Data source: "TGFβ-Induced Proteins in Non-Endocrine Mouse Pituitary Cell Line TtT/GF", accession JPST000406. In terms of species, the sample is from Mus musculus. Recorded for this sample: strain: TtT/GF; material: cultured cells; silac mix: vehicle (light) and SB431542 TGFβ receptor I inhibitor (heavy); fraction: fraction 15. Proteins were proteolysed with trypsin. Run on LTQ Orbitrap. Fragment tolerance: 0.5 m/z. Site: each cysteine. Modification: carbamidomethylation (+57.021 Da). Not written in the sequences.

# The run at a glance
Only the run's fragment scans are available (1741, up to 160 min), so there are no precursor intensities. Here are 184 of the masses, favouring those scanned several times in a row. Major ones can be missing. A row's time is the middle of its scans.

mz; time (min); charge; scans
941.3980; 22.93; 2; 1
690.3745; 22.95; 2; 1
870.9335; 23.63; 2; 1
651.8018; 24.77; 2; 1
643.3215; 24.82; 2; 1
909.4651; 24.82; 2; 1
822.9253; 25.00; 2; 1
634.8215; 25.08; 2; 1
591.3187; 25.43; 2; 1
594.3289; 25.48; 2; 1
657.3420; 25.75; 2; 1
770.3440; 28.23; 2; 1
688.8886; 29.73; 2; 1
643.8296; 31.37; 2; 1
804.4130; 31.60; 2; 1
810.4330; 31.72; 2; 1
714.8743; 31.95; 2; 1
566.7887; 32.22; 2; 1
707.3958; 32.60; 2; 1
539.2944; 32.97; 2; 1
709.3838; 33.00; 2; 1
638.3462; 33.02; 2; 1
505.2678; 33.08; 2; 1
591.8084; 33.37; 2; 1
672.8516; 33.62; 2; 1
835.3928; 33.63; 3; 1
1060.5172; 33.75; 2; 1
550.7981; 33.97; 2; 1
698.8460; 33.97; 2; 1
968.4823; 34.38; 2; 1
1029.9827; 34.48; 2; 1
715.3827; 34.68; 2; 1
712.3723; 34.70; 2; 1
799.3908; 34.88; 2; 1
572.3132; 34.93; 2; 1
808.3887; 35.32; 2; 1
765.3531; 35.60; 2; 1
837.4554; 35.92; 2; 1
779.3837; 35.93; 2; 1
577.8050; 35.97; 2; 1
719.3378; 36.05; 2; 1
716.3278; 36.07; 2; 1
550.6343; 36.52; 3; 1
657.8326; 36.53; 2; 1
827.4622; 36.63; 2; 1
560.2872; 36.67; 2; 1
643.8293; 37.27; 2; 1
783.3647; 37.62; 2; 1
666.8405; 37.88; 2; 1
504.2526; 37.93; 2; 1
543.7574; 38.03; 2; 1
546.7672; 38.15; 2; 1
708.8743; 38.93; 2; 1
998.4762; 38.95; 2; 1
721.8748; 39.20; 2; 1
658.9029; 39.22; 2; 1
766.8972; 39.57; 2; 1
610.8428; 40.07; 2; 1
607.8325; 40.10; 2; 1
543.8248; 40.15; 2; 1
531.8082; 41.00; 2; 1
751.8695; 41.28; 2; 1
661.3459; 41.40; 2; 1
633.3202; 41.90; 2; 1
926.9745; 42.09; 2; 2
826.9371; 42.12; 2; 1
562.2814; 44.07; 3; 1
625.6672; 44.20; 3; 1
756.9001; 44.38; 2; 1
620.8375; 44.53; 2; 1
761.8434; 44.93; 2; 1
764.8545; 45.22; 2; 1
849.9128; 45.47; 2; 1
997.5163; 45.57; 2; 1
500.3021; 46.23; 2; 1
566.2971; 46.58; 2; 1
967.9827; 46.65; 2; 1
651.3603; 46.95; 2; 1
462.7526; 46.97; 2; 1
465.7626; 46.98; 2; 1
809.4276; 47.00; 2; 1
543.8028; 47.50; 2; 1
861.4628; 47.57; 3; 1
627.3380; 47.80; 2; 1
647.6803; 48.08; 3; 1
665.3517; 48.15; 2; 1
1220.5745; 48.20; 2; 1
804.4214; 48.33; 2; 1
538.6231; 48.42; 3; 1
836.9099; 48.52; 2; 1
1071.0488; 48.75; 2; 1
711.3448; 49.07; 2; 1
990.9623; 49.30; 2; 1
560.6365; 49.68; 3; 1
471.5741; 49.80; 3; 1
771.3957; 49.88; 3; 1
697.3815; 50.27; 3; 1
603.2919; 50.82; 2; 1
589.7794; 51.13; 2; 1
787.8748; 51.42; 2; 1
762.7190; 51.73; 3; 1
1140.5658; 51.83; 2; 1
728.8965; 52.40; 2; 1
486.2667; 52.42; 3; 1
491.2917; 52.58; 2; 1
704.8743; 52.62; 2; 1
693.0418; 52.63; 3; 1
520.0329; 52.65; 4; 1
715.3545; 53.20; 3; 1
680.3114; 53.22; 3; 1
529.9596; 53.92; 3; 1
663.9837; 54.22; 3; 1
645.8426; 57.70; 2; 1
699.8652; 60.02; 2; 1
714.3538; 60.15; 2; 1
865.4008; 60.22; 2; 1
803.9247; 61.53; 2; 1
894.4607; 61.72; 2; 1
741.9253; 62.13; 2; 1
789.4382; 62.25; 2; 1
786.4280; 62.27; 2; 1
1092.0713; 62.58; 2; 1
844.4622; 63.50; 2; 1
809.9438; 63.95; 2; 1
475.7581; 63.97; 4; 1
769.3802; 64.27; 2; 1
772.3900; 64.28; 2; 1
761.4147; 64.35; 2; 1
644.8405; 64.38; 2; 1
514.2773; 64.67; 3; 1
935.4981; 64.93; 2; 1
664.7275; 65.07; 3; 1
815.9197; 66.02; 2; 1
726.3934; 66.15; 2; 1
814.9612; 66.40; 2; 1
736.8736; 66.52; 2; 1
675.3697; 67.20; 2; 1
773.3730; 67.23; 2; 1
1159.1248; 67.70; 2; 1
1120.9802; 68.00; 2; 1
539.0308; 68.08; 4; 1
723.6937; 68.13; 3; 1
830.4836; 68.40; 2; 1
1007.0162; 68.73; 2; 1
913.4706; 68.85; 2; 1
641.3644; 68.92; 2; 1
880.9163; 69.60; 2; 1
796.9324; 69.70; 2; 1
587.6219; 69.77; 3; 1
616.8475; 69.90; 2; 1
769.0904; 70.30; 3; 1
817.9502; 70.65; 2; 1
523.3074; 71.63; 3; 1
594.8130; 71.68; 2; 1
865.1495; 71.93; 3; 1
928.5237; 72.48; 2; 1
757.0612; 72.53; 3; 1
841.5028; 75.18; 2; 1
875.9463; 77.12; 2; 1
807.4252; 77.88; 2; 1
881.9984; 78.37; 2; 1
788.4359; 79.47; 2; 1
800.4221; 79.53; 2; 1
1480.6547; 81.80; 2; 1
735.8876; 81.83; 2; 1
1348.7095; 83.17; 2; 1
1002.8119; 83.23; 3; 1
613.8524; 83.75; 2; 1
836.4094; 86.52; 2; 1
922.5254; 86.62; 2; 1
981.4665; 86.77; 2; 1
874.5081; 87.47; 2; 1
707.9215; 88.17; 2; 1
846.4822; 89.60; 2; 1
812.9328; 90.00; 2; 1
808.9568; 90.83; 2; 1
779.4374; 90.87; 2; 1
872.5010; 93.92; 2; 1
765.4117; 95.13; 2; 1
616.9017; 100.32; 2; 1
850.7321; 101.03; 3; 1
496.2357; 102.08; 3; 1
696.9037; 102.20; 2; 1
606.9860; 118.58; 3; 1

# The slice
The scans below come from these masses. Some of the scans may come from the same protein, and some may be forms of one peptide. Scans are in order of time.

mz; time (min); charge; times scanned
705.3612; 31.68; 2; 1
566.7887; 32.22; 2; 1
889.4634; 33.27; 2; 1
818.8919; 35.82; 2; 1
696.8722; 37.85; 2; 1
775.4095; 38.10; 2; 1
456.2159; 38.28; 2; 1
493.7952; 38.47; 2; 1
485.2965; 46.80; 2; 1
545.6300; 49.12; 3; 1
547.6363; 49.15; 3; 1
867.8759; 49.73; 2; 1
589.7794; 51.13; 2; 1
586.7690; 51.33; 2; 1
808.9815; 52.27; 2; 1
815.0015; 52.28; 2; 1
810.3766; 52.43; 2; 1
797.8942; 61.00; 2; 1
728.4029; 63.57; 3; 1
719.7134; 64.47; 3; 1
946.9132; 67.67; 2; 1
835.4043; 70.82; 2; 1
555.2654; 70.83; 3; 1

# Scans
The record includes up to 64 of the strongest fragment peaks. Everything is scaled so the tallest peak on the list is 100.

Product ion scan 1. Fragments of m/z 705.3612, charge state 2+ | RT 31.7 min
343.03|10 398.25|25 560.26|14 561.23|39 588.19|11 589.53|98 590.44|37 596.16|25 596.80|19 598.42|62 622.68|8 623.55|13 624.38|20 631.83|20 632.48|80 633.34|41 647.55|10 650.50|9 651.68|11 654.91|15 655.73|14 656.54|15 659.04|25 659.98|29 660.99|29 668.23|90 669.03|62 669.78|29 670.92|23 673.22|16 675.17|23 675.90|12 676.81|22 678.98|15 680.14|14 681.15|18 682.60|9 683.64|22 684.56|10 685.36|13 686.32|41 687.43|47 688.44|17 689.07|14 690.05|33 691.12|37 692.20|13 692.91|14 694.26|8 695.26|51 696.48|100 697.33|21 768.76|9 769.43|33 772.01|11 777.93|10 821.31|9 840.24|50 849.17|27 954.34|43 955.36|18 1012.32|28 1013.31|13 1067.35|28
Leading candidate: VDQLNAAHYSTGK[Label:13C(6)]
Match probability: 99%
From: RING-type E3 ubiquitin-protein ligase PPIL2 (Ppil2, Q9D787)
Fragment matches: 343.03 -> b3, 398.25 -> y4, 561.23 -> y5, 598.42 -> y11²⁺, 681.15 -> y6-NH3, 694.26 -> b7-H2O, 696.48 -> prec-H2O²⁺, 769.43 -> y7, 840.24 -> y8, 849.17 -> b8, 954.34 -> y9, 955.36 -> y9 iso1, 1012.32 -> b9, 1013.31 -> b9 iso1, 1067.35 -> y10

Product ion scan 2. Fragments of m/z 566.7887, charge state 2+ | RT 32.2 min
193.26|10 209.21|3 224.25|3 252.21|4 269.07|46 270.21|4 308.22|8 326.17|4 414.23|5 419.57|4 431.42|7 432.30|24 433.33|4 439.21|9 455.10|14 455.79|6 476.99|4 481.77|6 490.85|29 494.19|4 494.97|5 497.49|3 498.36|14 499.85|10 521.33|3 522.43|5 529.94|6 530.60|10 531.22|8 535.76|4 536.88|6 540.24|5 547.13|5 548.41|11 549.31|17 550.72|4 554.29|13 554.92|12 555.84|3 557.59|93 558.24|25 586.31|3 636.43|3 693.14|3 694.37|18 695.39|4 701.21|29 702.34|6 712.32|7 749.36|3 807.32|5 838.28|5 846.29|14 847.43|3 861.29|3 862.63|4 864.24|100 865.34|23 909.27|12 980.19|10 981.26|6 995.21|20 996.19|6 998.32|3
Leading candidate: HMGLFDHAAK[Label:13C(6)]
Match probability: 99%
From: Isocitrate dehydrogenase [NAD] subunit alpha, mitochondrial (Idh3a, Q9D6R2)
Fragment matches: 224.25 -> y2, 269.07 -> b2, 308.22 -> b3-H2O, 326.17 -> b3, 414.23 -> y4-H2O, 432.30 -> y4, 433.33 -> y4 iso1, 439.21 -> b4, 455.10 -> b8²⁺, 490.85 -> b9²⁺, 498.36 -> y9²⁺, 547.13 -> y5, 557.59 -> prec-H2O²⁺, 586.31 -> b5, 694.37 -> y6, 695.39 -> y6 iso1, 701.21 -> b6, 702.34 -> b6 iso1, 807.32 -> y7, 838.28 -> b7, 846.29 -> y8-H2O, 864.24 -> y8, 865.34 -> y8 iso1, 909.27 -> b8, 980.19 -> b9, 981.26 -> b9 iso1, 995.21 -> y9, 996.19 -> y9 iso1

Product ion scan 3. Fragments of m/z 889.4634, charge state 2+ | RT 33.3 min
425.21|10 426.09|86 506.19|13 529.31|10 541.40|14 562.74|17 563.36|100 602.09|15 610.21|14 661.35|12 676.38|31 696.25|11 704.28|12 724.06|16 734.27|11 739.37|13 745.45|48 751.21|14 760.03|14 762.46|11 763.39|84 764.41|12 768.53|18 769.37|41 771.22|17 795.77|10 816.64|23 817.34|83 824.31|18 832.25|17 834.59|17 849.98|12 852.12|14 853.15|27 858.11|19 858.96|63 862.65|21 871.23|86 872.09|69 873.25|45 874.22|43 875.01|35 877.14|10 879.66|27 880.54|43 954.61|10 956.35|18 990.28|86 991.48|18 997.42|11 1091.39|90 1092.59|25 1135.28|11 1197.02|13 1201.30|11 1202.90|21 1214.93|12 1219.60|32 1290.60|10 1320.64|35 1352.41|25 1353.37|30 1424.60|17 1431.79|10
Leading candidate: LQESTQTVQSLHGSTR[Label:13C(6)]
Match probability: 99%
From: Serine/threonine-protein kinase MRCK beta (Cdc42bpb, Q7TT50)
Fragment matches: 426.09 -> y4, 563.36 -> y5, 610.21 -> y11²⁺, 676.38 -> y6, 704.28 -> y13²⁺, 763.39 -> y7, 764.41 -> y7 iso1, 769.37 -> y14²⁺, 771.22 -> b7-NH3, 880.54 -> prec-H2O²⁺, 990.28 -> y9, 997.42 -> b9-H2O, 1091.39 -> y10, 1219.60 -> y11, 1320.64 -> y12

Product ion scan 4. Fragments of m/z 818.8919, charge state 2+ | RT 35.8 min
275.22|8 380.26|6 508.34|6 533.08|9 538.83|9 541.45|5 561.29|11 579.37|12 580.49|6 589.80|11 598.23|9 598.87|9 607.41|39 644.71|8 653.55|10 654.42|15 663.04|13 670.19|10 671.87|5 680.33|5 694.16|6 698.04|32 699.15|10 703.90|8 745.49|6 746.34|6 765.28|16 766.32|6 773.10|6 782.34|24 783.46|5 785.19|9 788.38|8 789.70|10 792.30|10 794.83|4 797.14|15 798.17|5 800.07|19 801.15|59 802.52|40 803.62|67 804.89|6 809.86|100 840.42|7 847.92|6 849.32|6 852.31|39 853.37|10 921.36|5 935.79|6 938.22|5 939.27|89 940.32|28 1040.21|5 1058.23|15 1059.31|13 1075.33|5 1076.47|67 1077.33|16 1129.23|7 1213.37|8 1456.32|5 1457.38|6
Leading candidate: FFEHHSSWAQAQR[Label:13C(6)]
Match probability: 99%
From: C-type mannose receptor 2 (Mrc2, Q64449)
Fragment matches: 380.26 -> y3, 508.34 -> y4, 533.08 -> a4, 538.83 -> y9²⁺, 561.29 -> b4 or y5-H2O, 579.37 -> y5, 580.49 -> y5 iso1, 598.23 -> y10-H2O²⁺, 607.41 -> y10²⁺, 670.19 -> a5, 671.87 -> y11²⁺, 680.33 -> b5-H2O, 698.04 -> b5, 699.15 -> b5 iso1, 745.49 -> y12²⁺, 765.28 -> y6, 766.32 -> y6 iso1, 785.19 -> b6, 809.86 -> prec-H2O²⁺, 852.31 -> y7, 853.37 -> y7 iso1, 921.36 -> y8-H2O, 939.27 -> y8, 940.32 -> y8 iso1, 1040.21 -> b8-H2O, 1058.23 -> b8, 1076.47 -> y9, 1077.33 -> y9 iso1, 1129.23 -> b9, 1213.37 -> y10, 1456.32 -> b12

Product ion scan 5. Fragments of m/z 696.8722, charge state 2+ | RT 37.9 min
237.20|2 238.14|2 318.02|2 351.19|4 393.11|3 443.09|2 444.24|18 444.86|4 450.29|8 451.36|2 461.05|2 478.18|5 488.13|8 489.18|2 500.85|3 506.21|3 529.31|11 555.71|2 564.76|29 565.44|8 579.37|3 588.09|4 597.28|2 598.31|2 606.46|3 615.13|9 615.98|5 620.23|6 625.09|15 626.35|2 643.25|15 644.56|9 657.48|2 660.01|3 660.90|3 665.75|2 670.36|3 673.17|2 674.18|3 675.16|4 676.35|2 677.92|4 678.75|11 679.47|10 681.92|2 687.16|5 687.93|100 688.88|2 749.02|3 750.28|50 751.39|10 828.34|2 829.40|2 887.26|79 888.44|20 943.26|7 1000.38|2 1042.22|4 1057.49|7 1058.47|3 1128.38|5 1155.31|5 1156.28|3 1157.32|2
Leading candidate: YTAGIHGNEVLGR[Label:13C(6)]
Match probability: 99%
From: Adipocyte enhancer-binding protein 1 (Aebp1, Q640N1)
Fragment matches: 318.02 -> b3-H2O, 351.19 -> y3, 393.11 -> b4, 444.24 -> y8²⁺, 450.29 -> y4, 451.36 -> y4 iso1, 478.18 -> a5, 488.13 -> b5-H2O, 489.18 -> b5-H2O iso1, 500.85 -> y9²⁺, 506.21 -> b5, 529.31 -> y10²⁺, 564.76 -> y11²⁺, 579.37 -> y5, 615.13 -> y12²⁺ or a6, 625.09 -> b6-H2O, 643.25 -> b6, 675.16 -> y6-H2O, 687.93 -> prec-H2O²⁺, 750.28 -> y7, 751.39 -> y7 iso1, 887.26 -> y8, 888.44 -> y8 iso1, 943.26 -> b9, 1042.22 -> b10, 1057.49 -> y10, 1058.47 -> y10 iso1, 1128.38 -> y11, 1155.31 -> b11, 1156.28 -> b11 iso1

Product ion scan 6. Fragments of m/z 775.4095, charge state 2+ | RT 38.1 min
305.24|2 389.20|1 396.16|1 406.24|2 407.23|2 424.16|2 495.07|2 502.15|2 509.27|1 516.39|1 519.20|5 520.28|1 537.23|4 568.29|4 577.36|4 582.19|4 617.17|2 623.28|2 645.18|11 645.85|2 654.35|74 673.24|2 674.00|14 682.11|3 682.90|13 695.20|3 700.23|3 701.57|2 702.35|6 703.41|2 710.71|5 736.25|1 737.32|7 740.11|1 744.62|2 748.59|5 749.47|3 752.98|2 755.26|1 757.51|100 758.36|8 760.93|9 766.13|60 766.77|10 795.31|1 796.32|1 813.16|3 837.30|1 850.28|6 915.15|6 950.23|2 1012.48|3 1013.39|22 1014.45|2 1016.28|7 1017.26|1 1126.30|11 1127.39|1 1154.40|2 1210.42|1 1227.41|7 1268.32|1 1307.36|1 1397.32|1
Leading candidate: ANHTIYINNLNEK[Label:13C(6)]
Match probability: 99%
From: U1 small nuclear ribonucleoprotein A (Snrpa, Q62189)
Fragment matches: 519.20 -> b5-H2O, 520.28 -> b5-H2O iso1, 537.23 -> b5, 674.00 -> y11-H2O²⁺, 682.11 -> b6-H2O, 682.90 -> y11²⁺, 700.23 -> b6, 737.32 -> y6, 766.13 -> prec-H2O²⁺, 813.16 -> b7, 850.28 -> y7, 1013.39 -> y8, 1014.45 -> y8 iso1, 1126.30 -> y9, 1127.39 -> y9 iso1, 1227.41 -> y10

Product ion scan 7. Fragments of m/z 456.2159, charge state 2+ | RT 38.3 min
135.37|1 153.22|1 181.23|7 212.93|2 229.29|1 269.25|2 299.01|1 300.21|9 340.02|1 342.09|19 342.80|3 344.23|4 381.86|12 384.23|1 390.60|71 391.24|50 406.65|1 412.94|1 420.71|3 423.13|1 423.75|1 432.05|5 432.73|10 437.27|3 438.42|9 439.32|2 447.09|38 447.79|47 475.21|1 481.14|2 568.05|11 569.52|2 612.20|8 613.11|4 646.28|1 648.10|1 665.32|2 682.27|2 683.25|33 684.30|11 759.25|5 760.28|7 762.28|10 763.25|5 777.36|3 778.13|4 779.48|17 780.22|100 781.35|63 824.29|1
Leading candidate: MPDMHFK[Label:13C(6)]
Match probability: 99%
From: AHNAK nucleoprotein (Ahnak, E9Q616)
Fragment matches: 300.21 -> y2, 342.09 -> y5²⁺, 344.23 -> b3, 381.86 -> y6-H2O²⁺, 390.60 -> y6²⁺, 437.27 -> y3, 447.09 -> prec-H2O²⁺, 612.20 -> b5, 613.11 -> b5 iso1, 665.32 -> y5-H2O, 683.25 -> y5, 684.30 -> y5 iso1, 759.25 -> b6, 762.28 -> y6-H2O, 780.22 -> y6, 781.35 -> y6 iso1

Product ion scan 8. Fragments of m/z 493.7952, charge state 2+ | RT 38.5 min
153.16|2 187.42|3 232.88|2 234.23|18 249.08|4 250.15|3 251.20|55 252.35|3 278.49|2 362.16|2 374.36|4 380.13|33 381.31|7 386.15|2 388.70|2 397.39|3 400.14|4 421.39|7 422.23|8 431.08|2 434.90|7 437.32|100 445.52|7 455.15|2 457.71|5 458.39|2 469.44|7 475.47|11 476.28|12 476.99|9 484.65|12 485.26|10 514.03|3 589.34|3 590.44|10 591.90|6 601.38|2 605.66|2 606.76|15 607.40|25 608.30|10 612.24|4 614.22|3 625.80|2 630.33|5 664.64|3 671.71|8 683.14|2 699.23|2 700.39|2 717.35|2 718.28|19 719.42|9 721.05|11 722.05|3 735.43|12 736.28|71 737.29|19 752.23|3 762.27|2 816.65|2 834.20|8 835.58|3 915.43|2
Leading candidate: IHEPIMLK[Label:13C(6)]
Match probability: 99%
From: Eukaryotic translation initiation factor 3 subunit A (Eif3a, P23116)
Fragment matches: 153.16 -> y1, 249.08 -> y2-NH3, 251.20 -> b2, 362.16 -> b3-H2O, 380.13 -> b3, 381.31 -> b3 iso1, 437.32 -> y7²⁺, 476.99 -> b4, 484.65 -> prec-H2O²⁺, 590.44 -> b5 or y5-NH3, 607.40 -> y5, 608.30 -> y5 iso1, 718.28 -> y6-H2O, 719.42 -> y6-H2O iso1, 721.05 -> b6, 722.05 -> b6 iso1, 736.28 -> y6, 737.29 -> y6 iso1

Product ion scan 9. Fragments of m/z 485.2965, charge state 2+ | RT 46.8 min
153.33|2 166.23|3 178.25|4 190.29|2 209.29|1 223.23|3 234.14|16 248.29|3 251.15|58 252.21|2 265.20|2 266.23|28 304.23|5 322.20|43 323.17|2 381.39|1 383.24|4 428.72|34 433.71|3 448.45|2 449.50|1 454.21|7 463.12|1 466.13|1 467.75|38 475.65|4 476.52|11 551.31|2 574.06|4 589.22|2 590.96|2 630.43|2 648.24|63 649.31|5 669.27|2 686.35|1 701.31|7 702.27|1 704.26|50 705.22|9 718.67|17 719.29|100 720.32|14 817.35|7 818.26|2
Leading candidate: LHAPGLDLK[Label:13C(6)]
Match probability: 99%
From: AHNAK nucleoprotein (Ahnak, E9Q616)
Fragment matches: 153.33 -> y1, 223.23 -> a2, 234.14 -> b2-NH3, 251.15 -> b2, 266.23 -> y2, 304.23 -> b3-H2O, 322.20 -> b3, 428.72 -> y8²⁺, 476.52 -> prec-H2O²⁺, 551.31 -> y5, 630.43 -> y6-H2O, 648.24 -> y6, 649.31 -> y6 iso1, 701.31 -> y7-H2O, 704.26 -> b7, 705.22 -> b7 iso1, 719.29 -> y7, 720.32 -> y7 iso1, 817.35 -> b8, 818.26 -> b8 iso1

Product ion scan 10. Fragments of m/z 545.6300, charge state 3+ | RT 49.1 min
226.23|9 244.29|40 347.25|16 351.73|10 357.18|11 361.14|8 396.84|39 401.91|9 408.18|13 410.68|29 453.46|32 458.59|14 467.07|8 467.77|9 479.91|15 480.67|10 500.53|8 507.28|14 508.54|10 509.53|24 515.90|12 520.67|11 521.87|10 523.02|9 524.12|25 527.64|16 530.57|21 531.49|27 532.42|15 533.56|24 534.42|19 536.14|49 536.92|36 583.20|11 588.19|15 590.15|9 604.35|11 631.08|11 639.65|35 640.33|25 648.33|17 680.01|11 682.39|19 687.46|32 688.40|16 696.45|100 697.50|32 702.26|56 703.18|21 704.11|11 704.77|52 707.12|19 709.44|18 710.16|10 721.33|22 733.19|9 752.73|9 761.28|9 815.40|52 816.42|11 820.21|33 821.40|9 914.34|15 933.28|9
Leading candidate: IQDHQVVINCAIPK
Match probability: 99%
From: Protein enabled homolog (Enah, Q03173)
Fragment matches: 244.29 -> y2, 357.18 -> y3 or b3, 361.14 -> b6²⁺, 408.18 -> y7²⁺, 410.68 -> b7²⁺, 507.28 -> y9²⁺, 588.19 -> y5, 604.35 -> b10²⁺ or b5-H2O, 639.65 -> b11²⁺ or y11²⁺, 687.46 -> b12-H2O²⁺, 696.45 -> b12²⁺, 702.26 -> y6, 703.18 -> y6 iso1, 721.33 -> b6, 761.28 -> y13²⁺, 815.40 -> y7, 816.42 -> y7 iso1, 820.21 -> b7, 821.40 -> b7 iso1, 914.34 -> y8

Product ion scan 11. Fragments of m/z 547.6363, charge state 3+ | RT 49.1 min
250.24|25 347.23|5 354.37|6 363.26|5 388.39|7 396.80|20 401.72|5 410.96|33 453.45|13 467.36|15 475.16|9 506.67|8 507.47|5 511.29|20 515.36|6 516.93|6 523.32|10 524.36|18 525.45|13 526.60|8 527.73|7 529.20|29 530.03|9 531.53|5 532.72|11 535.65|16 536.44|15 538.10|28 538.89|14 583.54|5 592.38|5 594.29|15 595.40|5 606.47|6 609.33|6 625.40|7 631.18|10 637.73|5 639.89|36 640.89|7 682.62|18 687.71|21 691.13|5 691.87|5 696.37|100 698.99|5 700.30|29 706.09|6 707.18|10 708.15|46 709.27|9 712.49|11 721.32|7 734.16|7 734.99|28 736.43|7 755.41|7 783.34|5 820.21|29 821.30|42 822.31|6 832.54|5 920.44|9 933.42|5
Compared with scan 10, the neutral mass is about 6.02 Da heavier. Recurring here: that scan's b6, b7 and b12²⁺. Shifted by that mass: that scan's y2 to 250.24, y5 to 594.29, y6 to 708.15, y7 to 821.30, y8 to 920.44.
Leading candidate: IQDHQVVINCAIPK[Label:13C(6)]
Match probability: 99%
From: Protein enabled homolog (Enah, Q03173)
Fragment matches: 250.24 -> y2, 363.26 -> y3, 410.96 -> y7²⁺ or b7²⁺, 467.36 -> b8²⁺ or y12³⁺, 524.36 -> b9²⁺, 594.29 -> y5, 595.40 -> y5 iso1, 639.89 -> b11²⁺, 696.37 -> b12²⁺, 700.30 -> y12²⁺, 708.15 -> y6, 709.27 -> y6 iso1, 721.32 -> b6, 820.21 -> b7, 821.30 -> y7, 822.31 -> y7 iso1, 920.44 -> y8, 933.42 -> b8

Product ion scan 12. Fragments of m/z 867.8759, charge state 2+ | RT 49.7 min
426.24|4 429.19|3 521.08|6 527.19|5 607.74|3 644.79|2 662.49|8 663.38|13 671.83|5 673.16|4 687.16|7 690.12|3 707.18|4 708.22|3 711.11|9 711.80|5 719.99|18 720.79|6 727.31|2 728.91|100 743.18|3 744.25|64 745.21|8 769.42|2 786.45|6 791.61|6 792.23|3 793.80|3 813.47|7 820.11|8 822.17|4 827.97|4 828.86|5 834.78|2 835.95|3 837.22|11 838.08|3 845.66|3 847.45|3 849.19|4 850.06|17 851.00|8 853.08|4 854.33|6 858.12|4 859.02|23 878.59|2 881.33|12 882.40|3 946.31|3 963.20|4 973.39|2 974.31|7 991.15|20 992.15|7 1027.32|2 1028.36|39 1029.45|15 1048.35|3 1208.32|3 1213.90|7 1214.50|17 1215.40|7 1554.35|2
Leading candidate: YDNQWFHGCTSTGR[Label:13C(6)]
Match probability: 99%
From: C-type mannose receptor 2 (Mrc2, Q64449)
Fragment matches: 426.24 -> y4, 521.08 -> b4, 527.19 -> y5, 607.74 -> y10²⁺, 671.83 -> y11²⁺, 687.16 -> y6, 690.12 -> b5-NH3, 707.18 -> b5, 719.99 -> y12-H2O²⁺, 727.31 -> y7-NH3, 728.91 -> y12²⁺, 744.25 -> y7, 745.21 -> y7 iso1, 786.45 -> y13²⁺, 837.22 -> b6-NH3, 838.08 -> b6-NH3 iso1, 854.33 -> b6, 859.02 -> prec-H2O²⁺, 881.33 -> y8, 882.40 -> y8 iso1, 973.39 -> b7-H2O, 974.31 -> b7-NH3, 991.15 -> b7, 992.15 -> b7 iso1, 1028.36 -> y9, 1029.45 -> y9 iso1, 1048.35 -> b8, 1208.32 -> b9, 1214.50 -> y10, 1215.40 -> y10 iso1

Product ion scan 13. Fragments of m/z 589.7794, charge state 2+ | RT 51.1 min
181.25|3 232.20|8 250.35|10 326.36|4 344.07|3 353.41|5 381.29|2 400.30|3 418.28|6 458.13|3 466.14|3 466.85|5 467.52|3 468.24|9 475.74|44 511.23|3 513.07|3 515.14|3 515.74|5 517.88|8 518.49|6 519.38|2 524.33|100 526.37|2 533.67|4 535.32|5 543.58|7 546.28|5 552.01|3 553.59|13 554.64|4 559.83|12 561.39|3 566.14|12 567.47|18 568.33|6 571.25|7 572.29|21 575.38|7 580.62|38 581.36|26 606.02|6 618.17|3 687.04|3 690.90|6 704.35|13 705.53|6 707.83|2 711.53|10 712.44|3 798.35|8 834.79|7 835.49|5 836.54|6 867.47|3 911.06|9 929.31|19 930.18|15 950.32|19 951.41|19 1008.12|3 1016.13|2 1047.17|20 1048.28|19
Leading candidate: MPDMHVSMPK[Label:13C(6)]
Match probability: 99%
From: AHNAK nucleoprotein (Ahnak, E9Q616)
Fragment matches: 232.20 -> y2-H2O, 250.35 -> y2, 344.07 -> b3, 381.29 -> y3, 468.24 -> y4, 475.74 -> y8²⁺, 524.33 -> y9²⁺, 567.47 -> y5, 568.33 -> y5 iso1, 580.62 -> prec-H2O²⁺, 704.35 -> y6, 705.53 -> y6 iso1, 798.35 -> b7, 835.49 -> y7, 929.31 -> b8, 950.32 -> y8

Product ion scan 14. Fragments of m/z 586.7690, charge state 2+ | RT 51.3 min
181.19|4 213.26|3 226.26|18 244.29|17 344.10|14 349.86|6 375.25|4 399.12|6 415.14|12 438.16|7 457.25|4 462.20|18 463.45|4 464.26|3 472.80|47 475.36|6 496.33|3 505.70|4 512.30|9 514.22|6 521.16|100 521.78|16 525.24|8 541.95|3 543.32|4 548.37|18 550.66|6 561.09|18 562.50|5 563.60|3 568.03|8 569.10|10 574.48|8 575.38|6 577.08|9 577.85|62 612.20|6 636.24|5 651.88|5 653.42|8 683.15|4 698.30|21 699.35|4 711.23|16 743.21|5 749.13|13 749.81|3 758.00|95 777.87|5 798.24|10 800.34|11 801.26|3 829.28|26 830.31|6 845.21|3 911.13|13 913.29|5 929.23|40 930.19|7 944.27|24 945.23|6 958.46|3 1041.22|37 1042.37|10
Against scan 13, the neutral mass is about 6.02 Da lighter. Shared peaks include scan 13's b3, b7 and b8. Moved by the same mass: scan 13's y2 to 244.29, y3 to 375.25, y4 to 462.20, y5 to 561.09, y6 to 698.30.
Leading candidate: MPDMHVSMPK
Match probability: 99%
From: AHNAK nucleoprotein (Ahnak, E9Q616)
Fragment matches: 244.29 -> y2, 344.10 -> b3, 375.25 -> y3, 415.14 -> y7²⁺, 457.25 -> b4-H2O, 462.20 -> y4, 472.80 -> y8²⁺, 512.30 -> y9-H2O²⁺, 521.16 -> y9²⁺, 543.32 -> y5-H2O, 561.09 -> y5, 577.85 -> prec-H2O²⁺, 612.20 -> b5, 698.30 -> y6, 699.35 -> y6 iso1, 711.23 -> b6, 798.24 -> b7, 829.28 -> y7, 830.31 -> y7 iso1, 911.13 -> b8-H2O, 929.23 -> b8, 930.19 -> b8 iso1, 944.27 -> y8, 945.23 -> y8 iso1, 1041.22 -> y9, 1042.37 -> y9 iso1

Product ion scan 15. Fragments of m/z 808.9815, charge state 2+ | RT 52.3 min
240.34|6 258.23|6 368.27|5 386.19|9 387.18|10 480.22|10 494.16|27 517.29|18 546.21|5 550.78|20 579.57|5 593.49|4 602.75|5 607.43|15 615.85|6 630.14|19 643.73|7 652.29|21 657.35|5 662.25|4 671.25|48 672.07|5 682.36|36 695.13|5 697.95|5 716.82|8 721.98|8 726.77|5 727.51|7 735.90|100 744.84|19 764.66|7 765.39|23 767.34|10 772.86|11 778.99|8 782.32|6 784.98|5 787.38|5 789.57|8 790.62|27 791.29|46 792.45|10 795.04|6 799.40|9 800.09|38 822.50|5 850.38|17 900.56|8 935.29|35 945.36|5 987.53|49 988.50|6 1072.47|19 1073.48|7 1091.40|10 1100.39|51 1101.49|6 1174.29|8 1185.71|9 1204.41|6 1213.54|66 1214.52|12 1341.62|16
Leading candidate: ALEVIRPAHILQEK
Match probability: 99%
From: Eukaryotic translation initiation factor 3 subunit A (Eif3a, P23116)
Fragment matches: 494.16 -> b9²⁺, 517.29 -> y4, 546.21 -> y9²⁺, 550.78 -> b10²⁺, 602.75 -> y10²⁺, 607.43 -> b11²⁺, 630.14 -> y5, 652.29 -> y11²⁺, 671.25 -> b12²⁺, 682.36 -> b6, 716.82 -> y12²⁺, 735.90 -> b13²⁺, 767.34 -> y6, 800.09 -> prec-H2O²⁺, 850.38 -> b8, 935.29 -> y8, 987.53 -> b9, 988.50 -> b9 iso1, 1072.47 -> a10, 1091.40 -> y9, 1100.39 -> b10, 1101.49 -> b10 iso1, 1204.41 -> y10, 1213.54 -> b11, 1214.52 -> b11 iso1, 1341.62 -> b12

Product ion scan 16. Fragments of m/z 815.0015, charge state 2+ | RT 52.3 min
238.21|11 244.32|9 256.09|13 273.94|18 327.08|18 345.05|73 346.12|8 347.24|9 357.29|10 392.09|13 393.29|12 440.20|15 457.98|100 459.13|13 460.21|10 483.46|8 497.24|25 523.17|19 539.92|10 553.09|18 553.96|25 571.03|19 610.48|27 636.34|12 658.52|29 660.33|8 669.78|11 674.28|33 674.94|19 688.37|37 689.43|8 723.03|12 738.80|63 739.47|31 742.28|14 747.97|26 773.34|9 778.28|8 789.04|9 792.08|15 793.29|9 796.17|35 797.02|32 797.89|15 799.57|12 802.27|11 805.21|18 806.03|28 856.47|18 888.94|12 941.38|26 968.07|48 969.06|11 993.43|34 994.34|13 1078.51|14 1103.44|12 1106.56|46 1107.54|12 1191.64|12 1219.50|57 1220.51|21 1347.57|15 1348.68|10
Relative to scan 15, the neutral mass is about 12.04 Da heavier. Shifted by that mass, divided by the ion's charge: that scan's y9 to 1103.44, y11²⁺ to 658.52, y12²⁺ to 723.03.
Leading candidate: ALEVIR[Label:13C(6)]PAHILQEK[Label:13C(6)]
Match probability: 99%
From: Eukaryotic translation initiation factor 3 subunit A (Eif3a, P23116)
Fragment matches: 392.09 -> y3-H2O, 523.17 -> y4, 636.34 -> y5, 658.52 -> y11²⁺, 660.33 -> a6, 674.28 -> b12²⁺, 688.37 -> b6, 689.43 -> b6 iso1, 723.03 -> y12²⁺, 738.80 -> b13²⁺, 773.34 -> y6, 806.03 -> prec-H2O²⁺, 856.47 -> b8, 941.38 -> y8, 993.43 -> b9, 994.34 -> b9 iso1, 1078.51 -> a10, 1103.44 -> y9, 1106.56 -> b10, 1107.54 -> b10 iso1, 1191.64 -> a11, 1219.50 -> b11, 1220.51 -> b11 iso1, 1347.57 -> b12, 1348.68 -> b12 iso1

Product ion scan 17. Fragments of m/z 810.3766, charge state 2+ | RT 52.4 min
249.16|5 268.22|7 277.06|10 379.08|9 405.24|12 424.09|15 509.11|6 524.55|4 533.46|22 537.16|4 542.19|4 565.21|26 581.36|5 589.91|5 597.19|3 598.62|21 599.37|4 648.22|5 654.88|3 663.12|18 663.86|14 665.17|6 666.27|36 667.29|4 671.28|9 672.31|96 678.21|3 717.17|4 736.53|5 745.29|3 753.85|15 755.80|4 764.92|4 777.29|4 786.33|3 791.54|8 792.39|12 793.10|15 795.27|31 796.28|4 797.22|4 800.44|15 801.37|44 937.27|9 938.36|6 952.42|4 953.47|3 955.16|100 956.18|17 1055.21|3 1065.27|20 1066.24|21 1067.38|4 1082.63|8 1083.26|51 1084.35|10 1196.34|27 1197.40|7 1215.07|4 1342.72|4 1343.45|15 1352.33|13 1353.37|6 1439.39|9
Leading candidate: LYFLQCETCHSR[Label:13C(6)]
Match probability: 99%
From: Eukaryotic translation initiation factor 2 subunit 2 (Eif2s2, Q99L45)
Fragment matches: 249.16 -> a2, 268.22 -> y2, 277.06 -> b2, 405.24 -> y3, 424.09 -> b3, 509.11 -> a4, 537.16 -> b4, 542.19 -> y8²⁺, 565.21 -> y4, 598.62 -> y9²⁺, 665.17 -> b5, 666.27 -> y5, 667.29 -> y5 iso1, 672.31 -> y10²⁺, 753.85 -> y11²⁺, 777.29 -> y6-H2O, 795.27 -> y6, 796.28 -> y6 iso1, 801.37 -> prec-H2O²⁺, 937.27 -> b7-NH3 or y7-H2O, 955.16 -> y7, 956.18 -> y7 iso1, 1055.21 -> b8, 1065.27 -> y8-H2O, 1066.24 -> y8-NH3, 1067.38 -> y8-NH3 iso1, 1083.26 -> y8, 1084.35 -> y8 iso1, 1196.34 -> y9, 1343.45 -> y10, 1352.33 -> b10, 1353.37 -> b10 iso1, 1439.39 -> b11

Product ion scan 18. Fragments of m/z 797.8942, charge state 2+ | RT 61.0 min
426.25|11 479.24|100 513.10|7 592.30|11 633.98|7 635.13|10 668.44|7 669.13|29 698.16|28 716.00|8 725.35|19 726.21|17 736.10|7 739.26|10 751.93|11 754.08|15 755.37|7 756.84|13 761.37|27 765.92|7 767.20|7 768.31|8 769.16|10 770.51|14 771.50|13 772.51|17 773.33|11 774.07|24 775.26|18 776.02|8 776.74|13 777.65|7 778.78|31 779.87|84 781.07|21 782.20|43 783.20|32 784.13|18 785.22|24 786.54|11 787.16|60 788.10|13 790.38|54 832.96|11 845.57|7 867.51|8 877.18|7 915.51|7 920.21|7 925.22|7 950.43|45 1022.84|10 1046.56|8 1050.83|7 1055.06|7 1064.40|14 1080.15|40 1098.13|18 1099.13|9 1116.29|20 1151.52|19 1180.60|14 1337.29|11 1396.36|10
Leading candidate: EQWSNCPTIGQIR[Label:13C(6)]
Match probability: 99%
From: Cathepsin B (Ctsb, P10605)
Fragment matches: 426.25 -> b3-H2O, 479.24 -> y4, 513.10 -> b4-H2O, 592.30 -> y5, 787.16 -> b6-H2O, 788.10 -> b6-H2O iso1, 790.38 -> y7, 950.43 -> y8, 1064.40 -> y9, 1116.29 -> b9, 1151.52 -> y10

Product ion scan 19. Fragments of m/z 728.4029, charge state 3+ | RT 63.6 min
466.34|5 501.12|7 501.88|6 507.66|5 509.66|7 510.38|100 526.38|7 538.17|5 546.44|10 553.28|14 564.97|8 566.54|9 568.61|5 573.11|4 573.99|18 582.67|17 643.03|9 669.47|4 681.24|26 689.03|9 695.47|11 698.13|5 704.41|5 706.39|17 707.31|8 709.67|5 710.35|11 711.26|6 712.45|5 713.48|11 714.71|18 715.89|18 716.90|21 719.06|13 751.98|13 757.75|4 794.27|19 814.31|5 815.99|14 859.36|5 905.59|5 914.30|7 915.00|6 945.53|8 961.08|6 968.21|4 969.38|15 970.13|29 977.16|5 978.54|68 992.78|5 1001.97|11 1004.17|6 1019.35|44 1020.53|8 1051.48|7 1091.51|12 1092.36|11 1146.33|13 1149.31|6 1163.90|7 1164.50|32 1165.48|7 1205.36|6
Leading candidate: VQQAELHTGSLPQIQSTALR[Label:13C(6)]
Match probability: 99%
From: Acetyl-CoA carboxylase 1 (Acaca, Q5SWU9)
Fragment matches: 466.34 -> y4, 510.38 -> y9²⁺, 526.38 -> b10²⁺, 538.17 -> b5-H2O, 553.28 -> y5, 566.54 -> y10²⁺, 582.67 -> b11²⁺, 681.24 -> y6, 695.47 -> b13²⁺ or y19³⁺, 751.98 -> b14²⁺, 757.75 -> y14²⁺, 794.27 -> y7, 814.31 -> y15²⁺, 815.99 -> b15²⁺, 859.36 -> b16²⁺, 914.30 -> y17²⁺, 945.53 -> b18²⁺, 978.54 -> y18²⁺, 1001.97 -> b19²⁺, 1019.35 -> y9, 1020.53 -> y9 iso1, 1051.48 -> b10, 1164.50 -> b11, 1165.48 -> b11 iso1

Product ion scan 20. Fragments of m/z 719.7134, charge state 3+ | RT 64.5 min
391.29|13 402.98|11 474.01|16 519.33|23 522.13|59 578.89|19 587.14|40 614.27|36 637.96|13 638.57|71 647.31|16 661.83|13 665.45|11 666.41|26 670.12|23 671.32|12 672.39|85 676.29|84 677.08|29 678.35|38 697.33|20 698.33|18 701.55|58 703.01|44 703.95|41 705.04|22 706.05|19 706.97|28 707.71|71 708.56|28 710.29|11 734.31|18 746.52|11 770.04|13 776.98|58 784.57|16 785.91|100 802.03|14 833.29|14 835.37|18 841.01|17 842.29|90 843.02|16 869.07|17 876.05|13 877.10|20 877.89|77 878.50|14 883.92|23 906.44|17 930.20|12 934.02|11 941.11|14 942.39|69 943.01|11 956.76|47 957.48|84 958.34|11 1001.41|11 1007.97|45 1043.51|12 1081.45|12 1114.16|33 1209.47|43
Leading candidate: AAMEALQSQALHATSQQPLR[Label:13C(6)]
Match probability: 99%
From: Septin-8 (Septin8, Q8CHH9)
Fragment matches: 391.29 -> y3, 402.98 -> b4, 474.01 -> b5, 519.33 -> y4, 578.89 -> y10²⁺, 587.14 -> b6, 614.27 -> y11²⁺, 647.31 -> y5, 661.83 -> b13²⁺, 672.39 -> y18³⁺, 678.35 -> y12²⁺, 697.33 -> b7-H2O, 734.31 -> y6, 785.91 -> y14²⁺, 835.37 -> y7, 842.29 -> y15²⁺, 877.89 -> y16²⁺, 883.92 -> b17²⁺, 906.44 -> y8, 942.39 -> y17²⁺, 1001.41 -> b10, 1007.97 -> y18²⁺, 1043.51 -> y9 or y19²⁺

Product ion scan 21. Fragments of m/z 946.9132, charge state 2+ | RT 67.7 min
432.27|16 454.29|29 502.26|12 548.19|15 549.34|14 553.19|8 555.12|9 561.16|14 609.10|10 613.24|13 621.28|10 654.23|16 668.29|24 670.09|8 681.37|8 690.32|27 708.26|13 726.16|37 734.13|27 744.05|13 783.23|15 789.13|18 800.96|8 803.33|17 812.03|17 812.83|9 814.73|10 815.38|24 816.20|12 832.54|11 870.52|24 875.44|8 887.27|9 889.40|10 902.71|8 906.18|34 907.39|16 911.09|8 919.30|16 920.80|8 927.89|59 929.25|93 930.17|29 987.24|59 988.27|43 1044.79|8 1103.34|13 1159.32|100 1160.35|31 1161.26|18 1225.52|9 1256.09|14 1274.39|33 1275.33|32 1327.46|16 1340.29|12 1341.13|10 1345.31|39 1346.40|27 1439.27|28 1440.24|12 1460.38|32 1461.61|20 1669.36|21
Leading candidate: LGVYDADGDGDFDVDDAK[Label:13C(6)]
Match probability: 99%
From: Aspartyl/asparaginyl beta-hydroxylase (Asph, Q8BSY0)
Fragment matches: 454.29 -> y4, 548.19 -> b5, 553.19 -> y5, 668.29 -> y6, 734.13 -> b7, 815.38 -> y7, 816.20 -> y7 iso1, 906.18 -> b9, 987.24 -> y9, 988.27 -> y9 iso1, 1159.32 -> y11, 1160.35 -> y11 iso1, 1274.39 -> y12, 1275.33 -> y12 iso1, 1327.46 -> y13-H2O, 1340.29 -> b13, 1341.13 -> b13 iso1, 1345.31 -> y13, 1346.40 -> y13 iso1, 1439.27 -> b14, 1440.24 -> b14 iso1, 1460.38 -> y14, 1669.36 -> b16

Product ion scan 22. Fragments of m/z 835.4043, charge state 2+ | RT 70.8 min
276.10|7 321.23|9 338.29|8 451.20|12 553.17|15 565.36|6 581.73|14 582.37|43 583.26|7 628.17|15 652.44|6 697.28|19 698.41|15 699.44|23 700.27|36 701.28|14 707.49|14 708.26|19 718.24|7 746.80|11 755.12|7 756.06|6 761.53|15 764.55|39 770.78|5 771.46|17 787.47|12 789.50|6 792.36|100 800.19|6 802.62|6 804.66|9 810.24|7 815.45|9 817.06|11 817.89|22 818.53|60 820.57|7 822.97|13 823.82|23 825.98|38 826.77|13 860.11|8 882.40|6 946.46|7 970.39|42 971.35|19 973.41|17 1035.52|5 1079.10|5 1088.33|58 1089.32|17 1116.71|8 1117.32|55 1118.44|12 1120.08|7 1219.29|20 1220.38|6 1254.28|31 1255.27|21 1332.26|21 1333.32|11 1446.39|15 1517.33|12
Leading candidate: AALCHFCIDMLNAK[Label:13C(6)]
Match probability: 99%
From: Alpha-soluble NSF attachment protein (Napa, Q9DB05)
Fragment matches: 338.29 -> y3, 451.20 -> y4, 553.17 -> b5, 565.36 -> y5-NH3, 582.37 -> y5, 583.26 -> y5 iso1, 628.17 -> y10²⁺, 697.28 -> y6, 700.27 -> b6, 701.28 -> b6 iso1, 764.55 -> y12²⁺, 810.24 -> y7, 825.98 -> prec-H2O²⁺, 860.11 -> b7, 970.39 -> y8, 971.35 -> y8 iso1, 973.41 -> b8, 1088.33 -> b9, 1089.32 -> b9 iso1, 1117.32 -> y9, 1118.44 -> y9 iso1, 1219.29 -> b10, 1220.38 -> b10 iso1, 1254.28 -> y10, 1255.27 -> y10 iso1, 1332.26 -> b11, 1333.32 -> b11 iso1, 1446.39 -> b12, 1517.33 -> b13

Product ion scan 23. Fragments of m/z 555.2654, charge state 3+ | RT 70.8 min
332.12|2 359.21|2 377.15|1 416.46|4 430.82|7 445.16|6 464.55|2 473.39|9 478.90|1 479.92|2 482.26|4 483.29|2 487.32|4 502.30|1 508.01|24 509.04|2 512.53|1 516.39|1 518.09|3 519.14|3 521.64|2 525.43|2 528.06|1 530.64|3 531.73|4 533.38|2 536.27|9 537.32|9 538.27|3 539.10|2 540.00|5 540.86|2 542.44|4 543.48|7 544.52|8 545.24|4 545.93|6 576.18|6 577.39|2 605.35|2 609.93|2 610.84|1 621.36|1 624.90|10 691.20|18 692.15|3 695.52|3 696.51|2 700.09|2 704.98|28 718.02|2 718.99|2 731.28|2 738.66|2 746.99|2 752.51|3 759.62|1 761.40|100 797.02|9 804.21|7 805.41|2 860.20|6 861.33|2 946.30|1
Relative to scan 22, this peptide measures about 6.02 Da lighter. Recurring here: that scan's b6 and b7. Shifted by that mass, divided by the ion's charge: scan 22's y4 to 445.16, y5 to 576.18, y6 to 691.20, y10²⁺ to 624.90, y12²⁺ to 761.40.
Leading candidate: AALCHFCIDMLNAK
Match probability: 99%
From: Alpha-soluble NSF attachment protein (Napa, Q9DB05)
Fragment matches: 445.16 -> y4, 487.32 -> b8²⁺, 508.01 -> y12³⁺, 544.52 -> b9²⁺, 576.18 -> y5, 624.90 -> y10²⁺, 691.20 -> y6, 692.15 -> y6 iso1, 700.09 -> b6, 704.98 -> y11²⁺, 761.40 -> y12²⁺, 797.02 -> y13²⁺, 860.20 -> b7, 861.33 -> b7 iso1

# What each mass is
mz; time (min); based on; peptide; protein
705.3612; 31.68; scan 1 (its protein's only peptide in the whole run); VDQLNAAHYSTGK[Label:13C(6)]; Ppil2 (rests on one peptide)
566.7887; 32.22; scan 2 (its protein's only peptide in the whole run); HMGLFDHAAK[Label:13C(6)]; Idh3a (rests on one peptide)
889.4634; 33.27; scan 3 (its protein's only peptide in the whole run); LQESTQTVQSLHGSTR[Label:13C(6)]; Cdc42bpb (rests on one peptide)
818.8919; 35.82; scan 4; FFEHHSSWAQAQR[Label:13C(6)]; Mrc2
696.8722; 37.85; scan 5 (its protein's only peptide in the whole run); YTAGIHGNEVLGR[Label:13C(6)]; Aebp1 (rests on one peptide)
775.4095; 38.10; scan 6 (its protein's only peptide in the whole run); ANHTIYINNLNEK[Label:13C(6)]; Snrpa (rests on one peptide)
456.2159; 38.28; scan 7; MPDMHFK[Label:13C(6)]; Ahnak
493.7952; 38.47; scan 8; IHEPIMLK[Label:13C(6)]; Eif3a
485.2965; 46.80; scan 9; LHAPGLDLK[Label:13C(6)]; Ahnak
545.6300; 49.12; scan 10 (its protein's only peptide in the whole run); IQDHQVVINCAIPK; Enah (rests on one peptide)
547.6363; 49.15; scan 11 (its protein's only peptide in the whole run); IQDHQVVINCAIPK[Label:13C(6)]; Enah (rests on one peptide)
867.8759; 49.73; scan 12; YDNQWFHGCTSTGR[Label:13C(6)]; Mrc2
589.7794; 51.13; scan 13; MPDMHVSMPK[Label:13C(6)]; Ahnak
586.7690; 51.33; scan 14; MPDMHVSMPK; Ahnak
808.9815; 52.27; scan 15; ALEVIRPAHILQEK; Eif3a
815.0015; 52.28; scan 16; ALEVIR[Label:13C(6)]PAHILQEK[Label:13C(6)]; Eif3a
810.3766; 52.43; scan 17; LYFLQCETCHSR[Label:13C(6)]; Eif2s2
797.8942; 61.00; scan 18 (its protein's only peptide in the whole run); EQWSNCPTIGQIR[Label:13C(6)]; Ctsb (rests on one peptide)
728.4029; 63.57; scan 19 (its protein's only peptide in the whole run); VQQAELHTGSLPQIQSTALR[Label:13C(6)]; Acaca (rests on one peptide)
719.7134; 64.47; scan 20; AAMEALQSQALHATSQQPLR[Label:13C(6)]; Septin8
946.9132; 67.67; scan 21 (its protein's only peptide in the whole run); LGVYDADGDGDFDVDDAK[Label:13C(6)]; Asph (rests on one peptide)
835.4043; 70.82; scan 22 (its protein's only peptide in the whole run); AALCHFCIDMLNAK[Label:13C(6)]; Napa (rests on one peptide)
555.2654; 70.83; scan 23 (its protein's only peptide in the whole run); AALCHFCIDMLNAK; Napa (rests on one peptide)

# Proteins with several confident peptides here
- Scans 4 and 12: 2 peptides of C-type mannose receptor 2 (Mrc2, Q64449). These scans cover residues 192-205 and 838-850 of its 1479 residues.
- Scans 7, 9, 13 and 14: 3 peptides of AHNAK nucleoprotein (Ahnak, E9Q616). These scans cover residues 1184-1190, 3011-3020 and 5104-5112 of its 5656 residues.
- Scans 8, 15 and 16: 2 peptides of Eukaryotic translation initiation factor 3 subunit A (Eif3a, P23116). These scans cover residues 46-53 and 533-546 of its 1344 residues.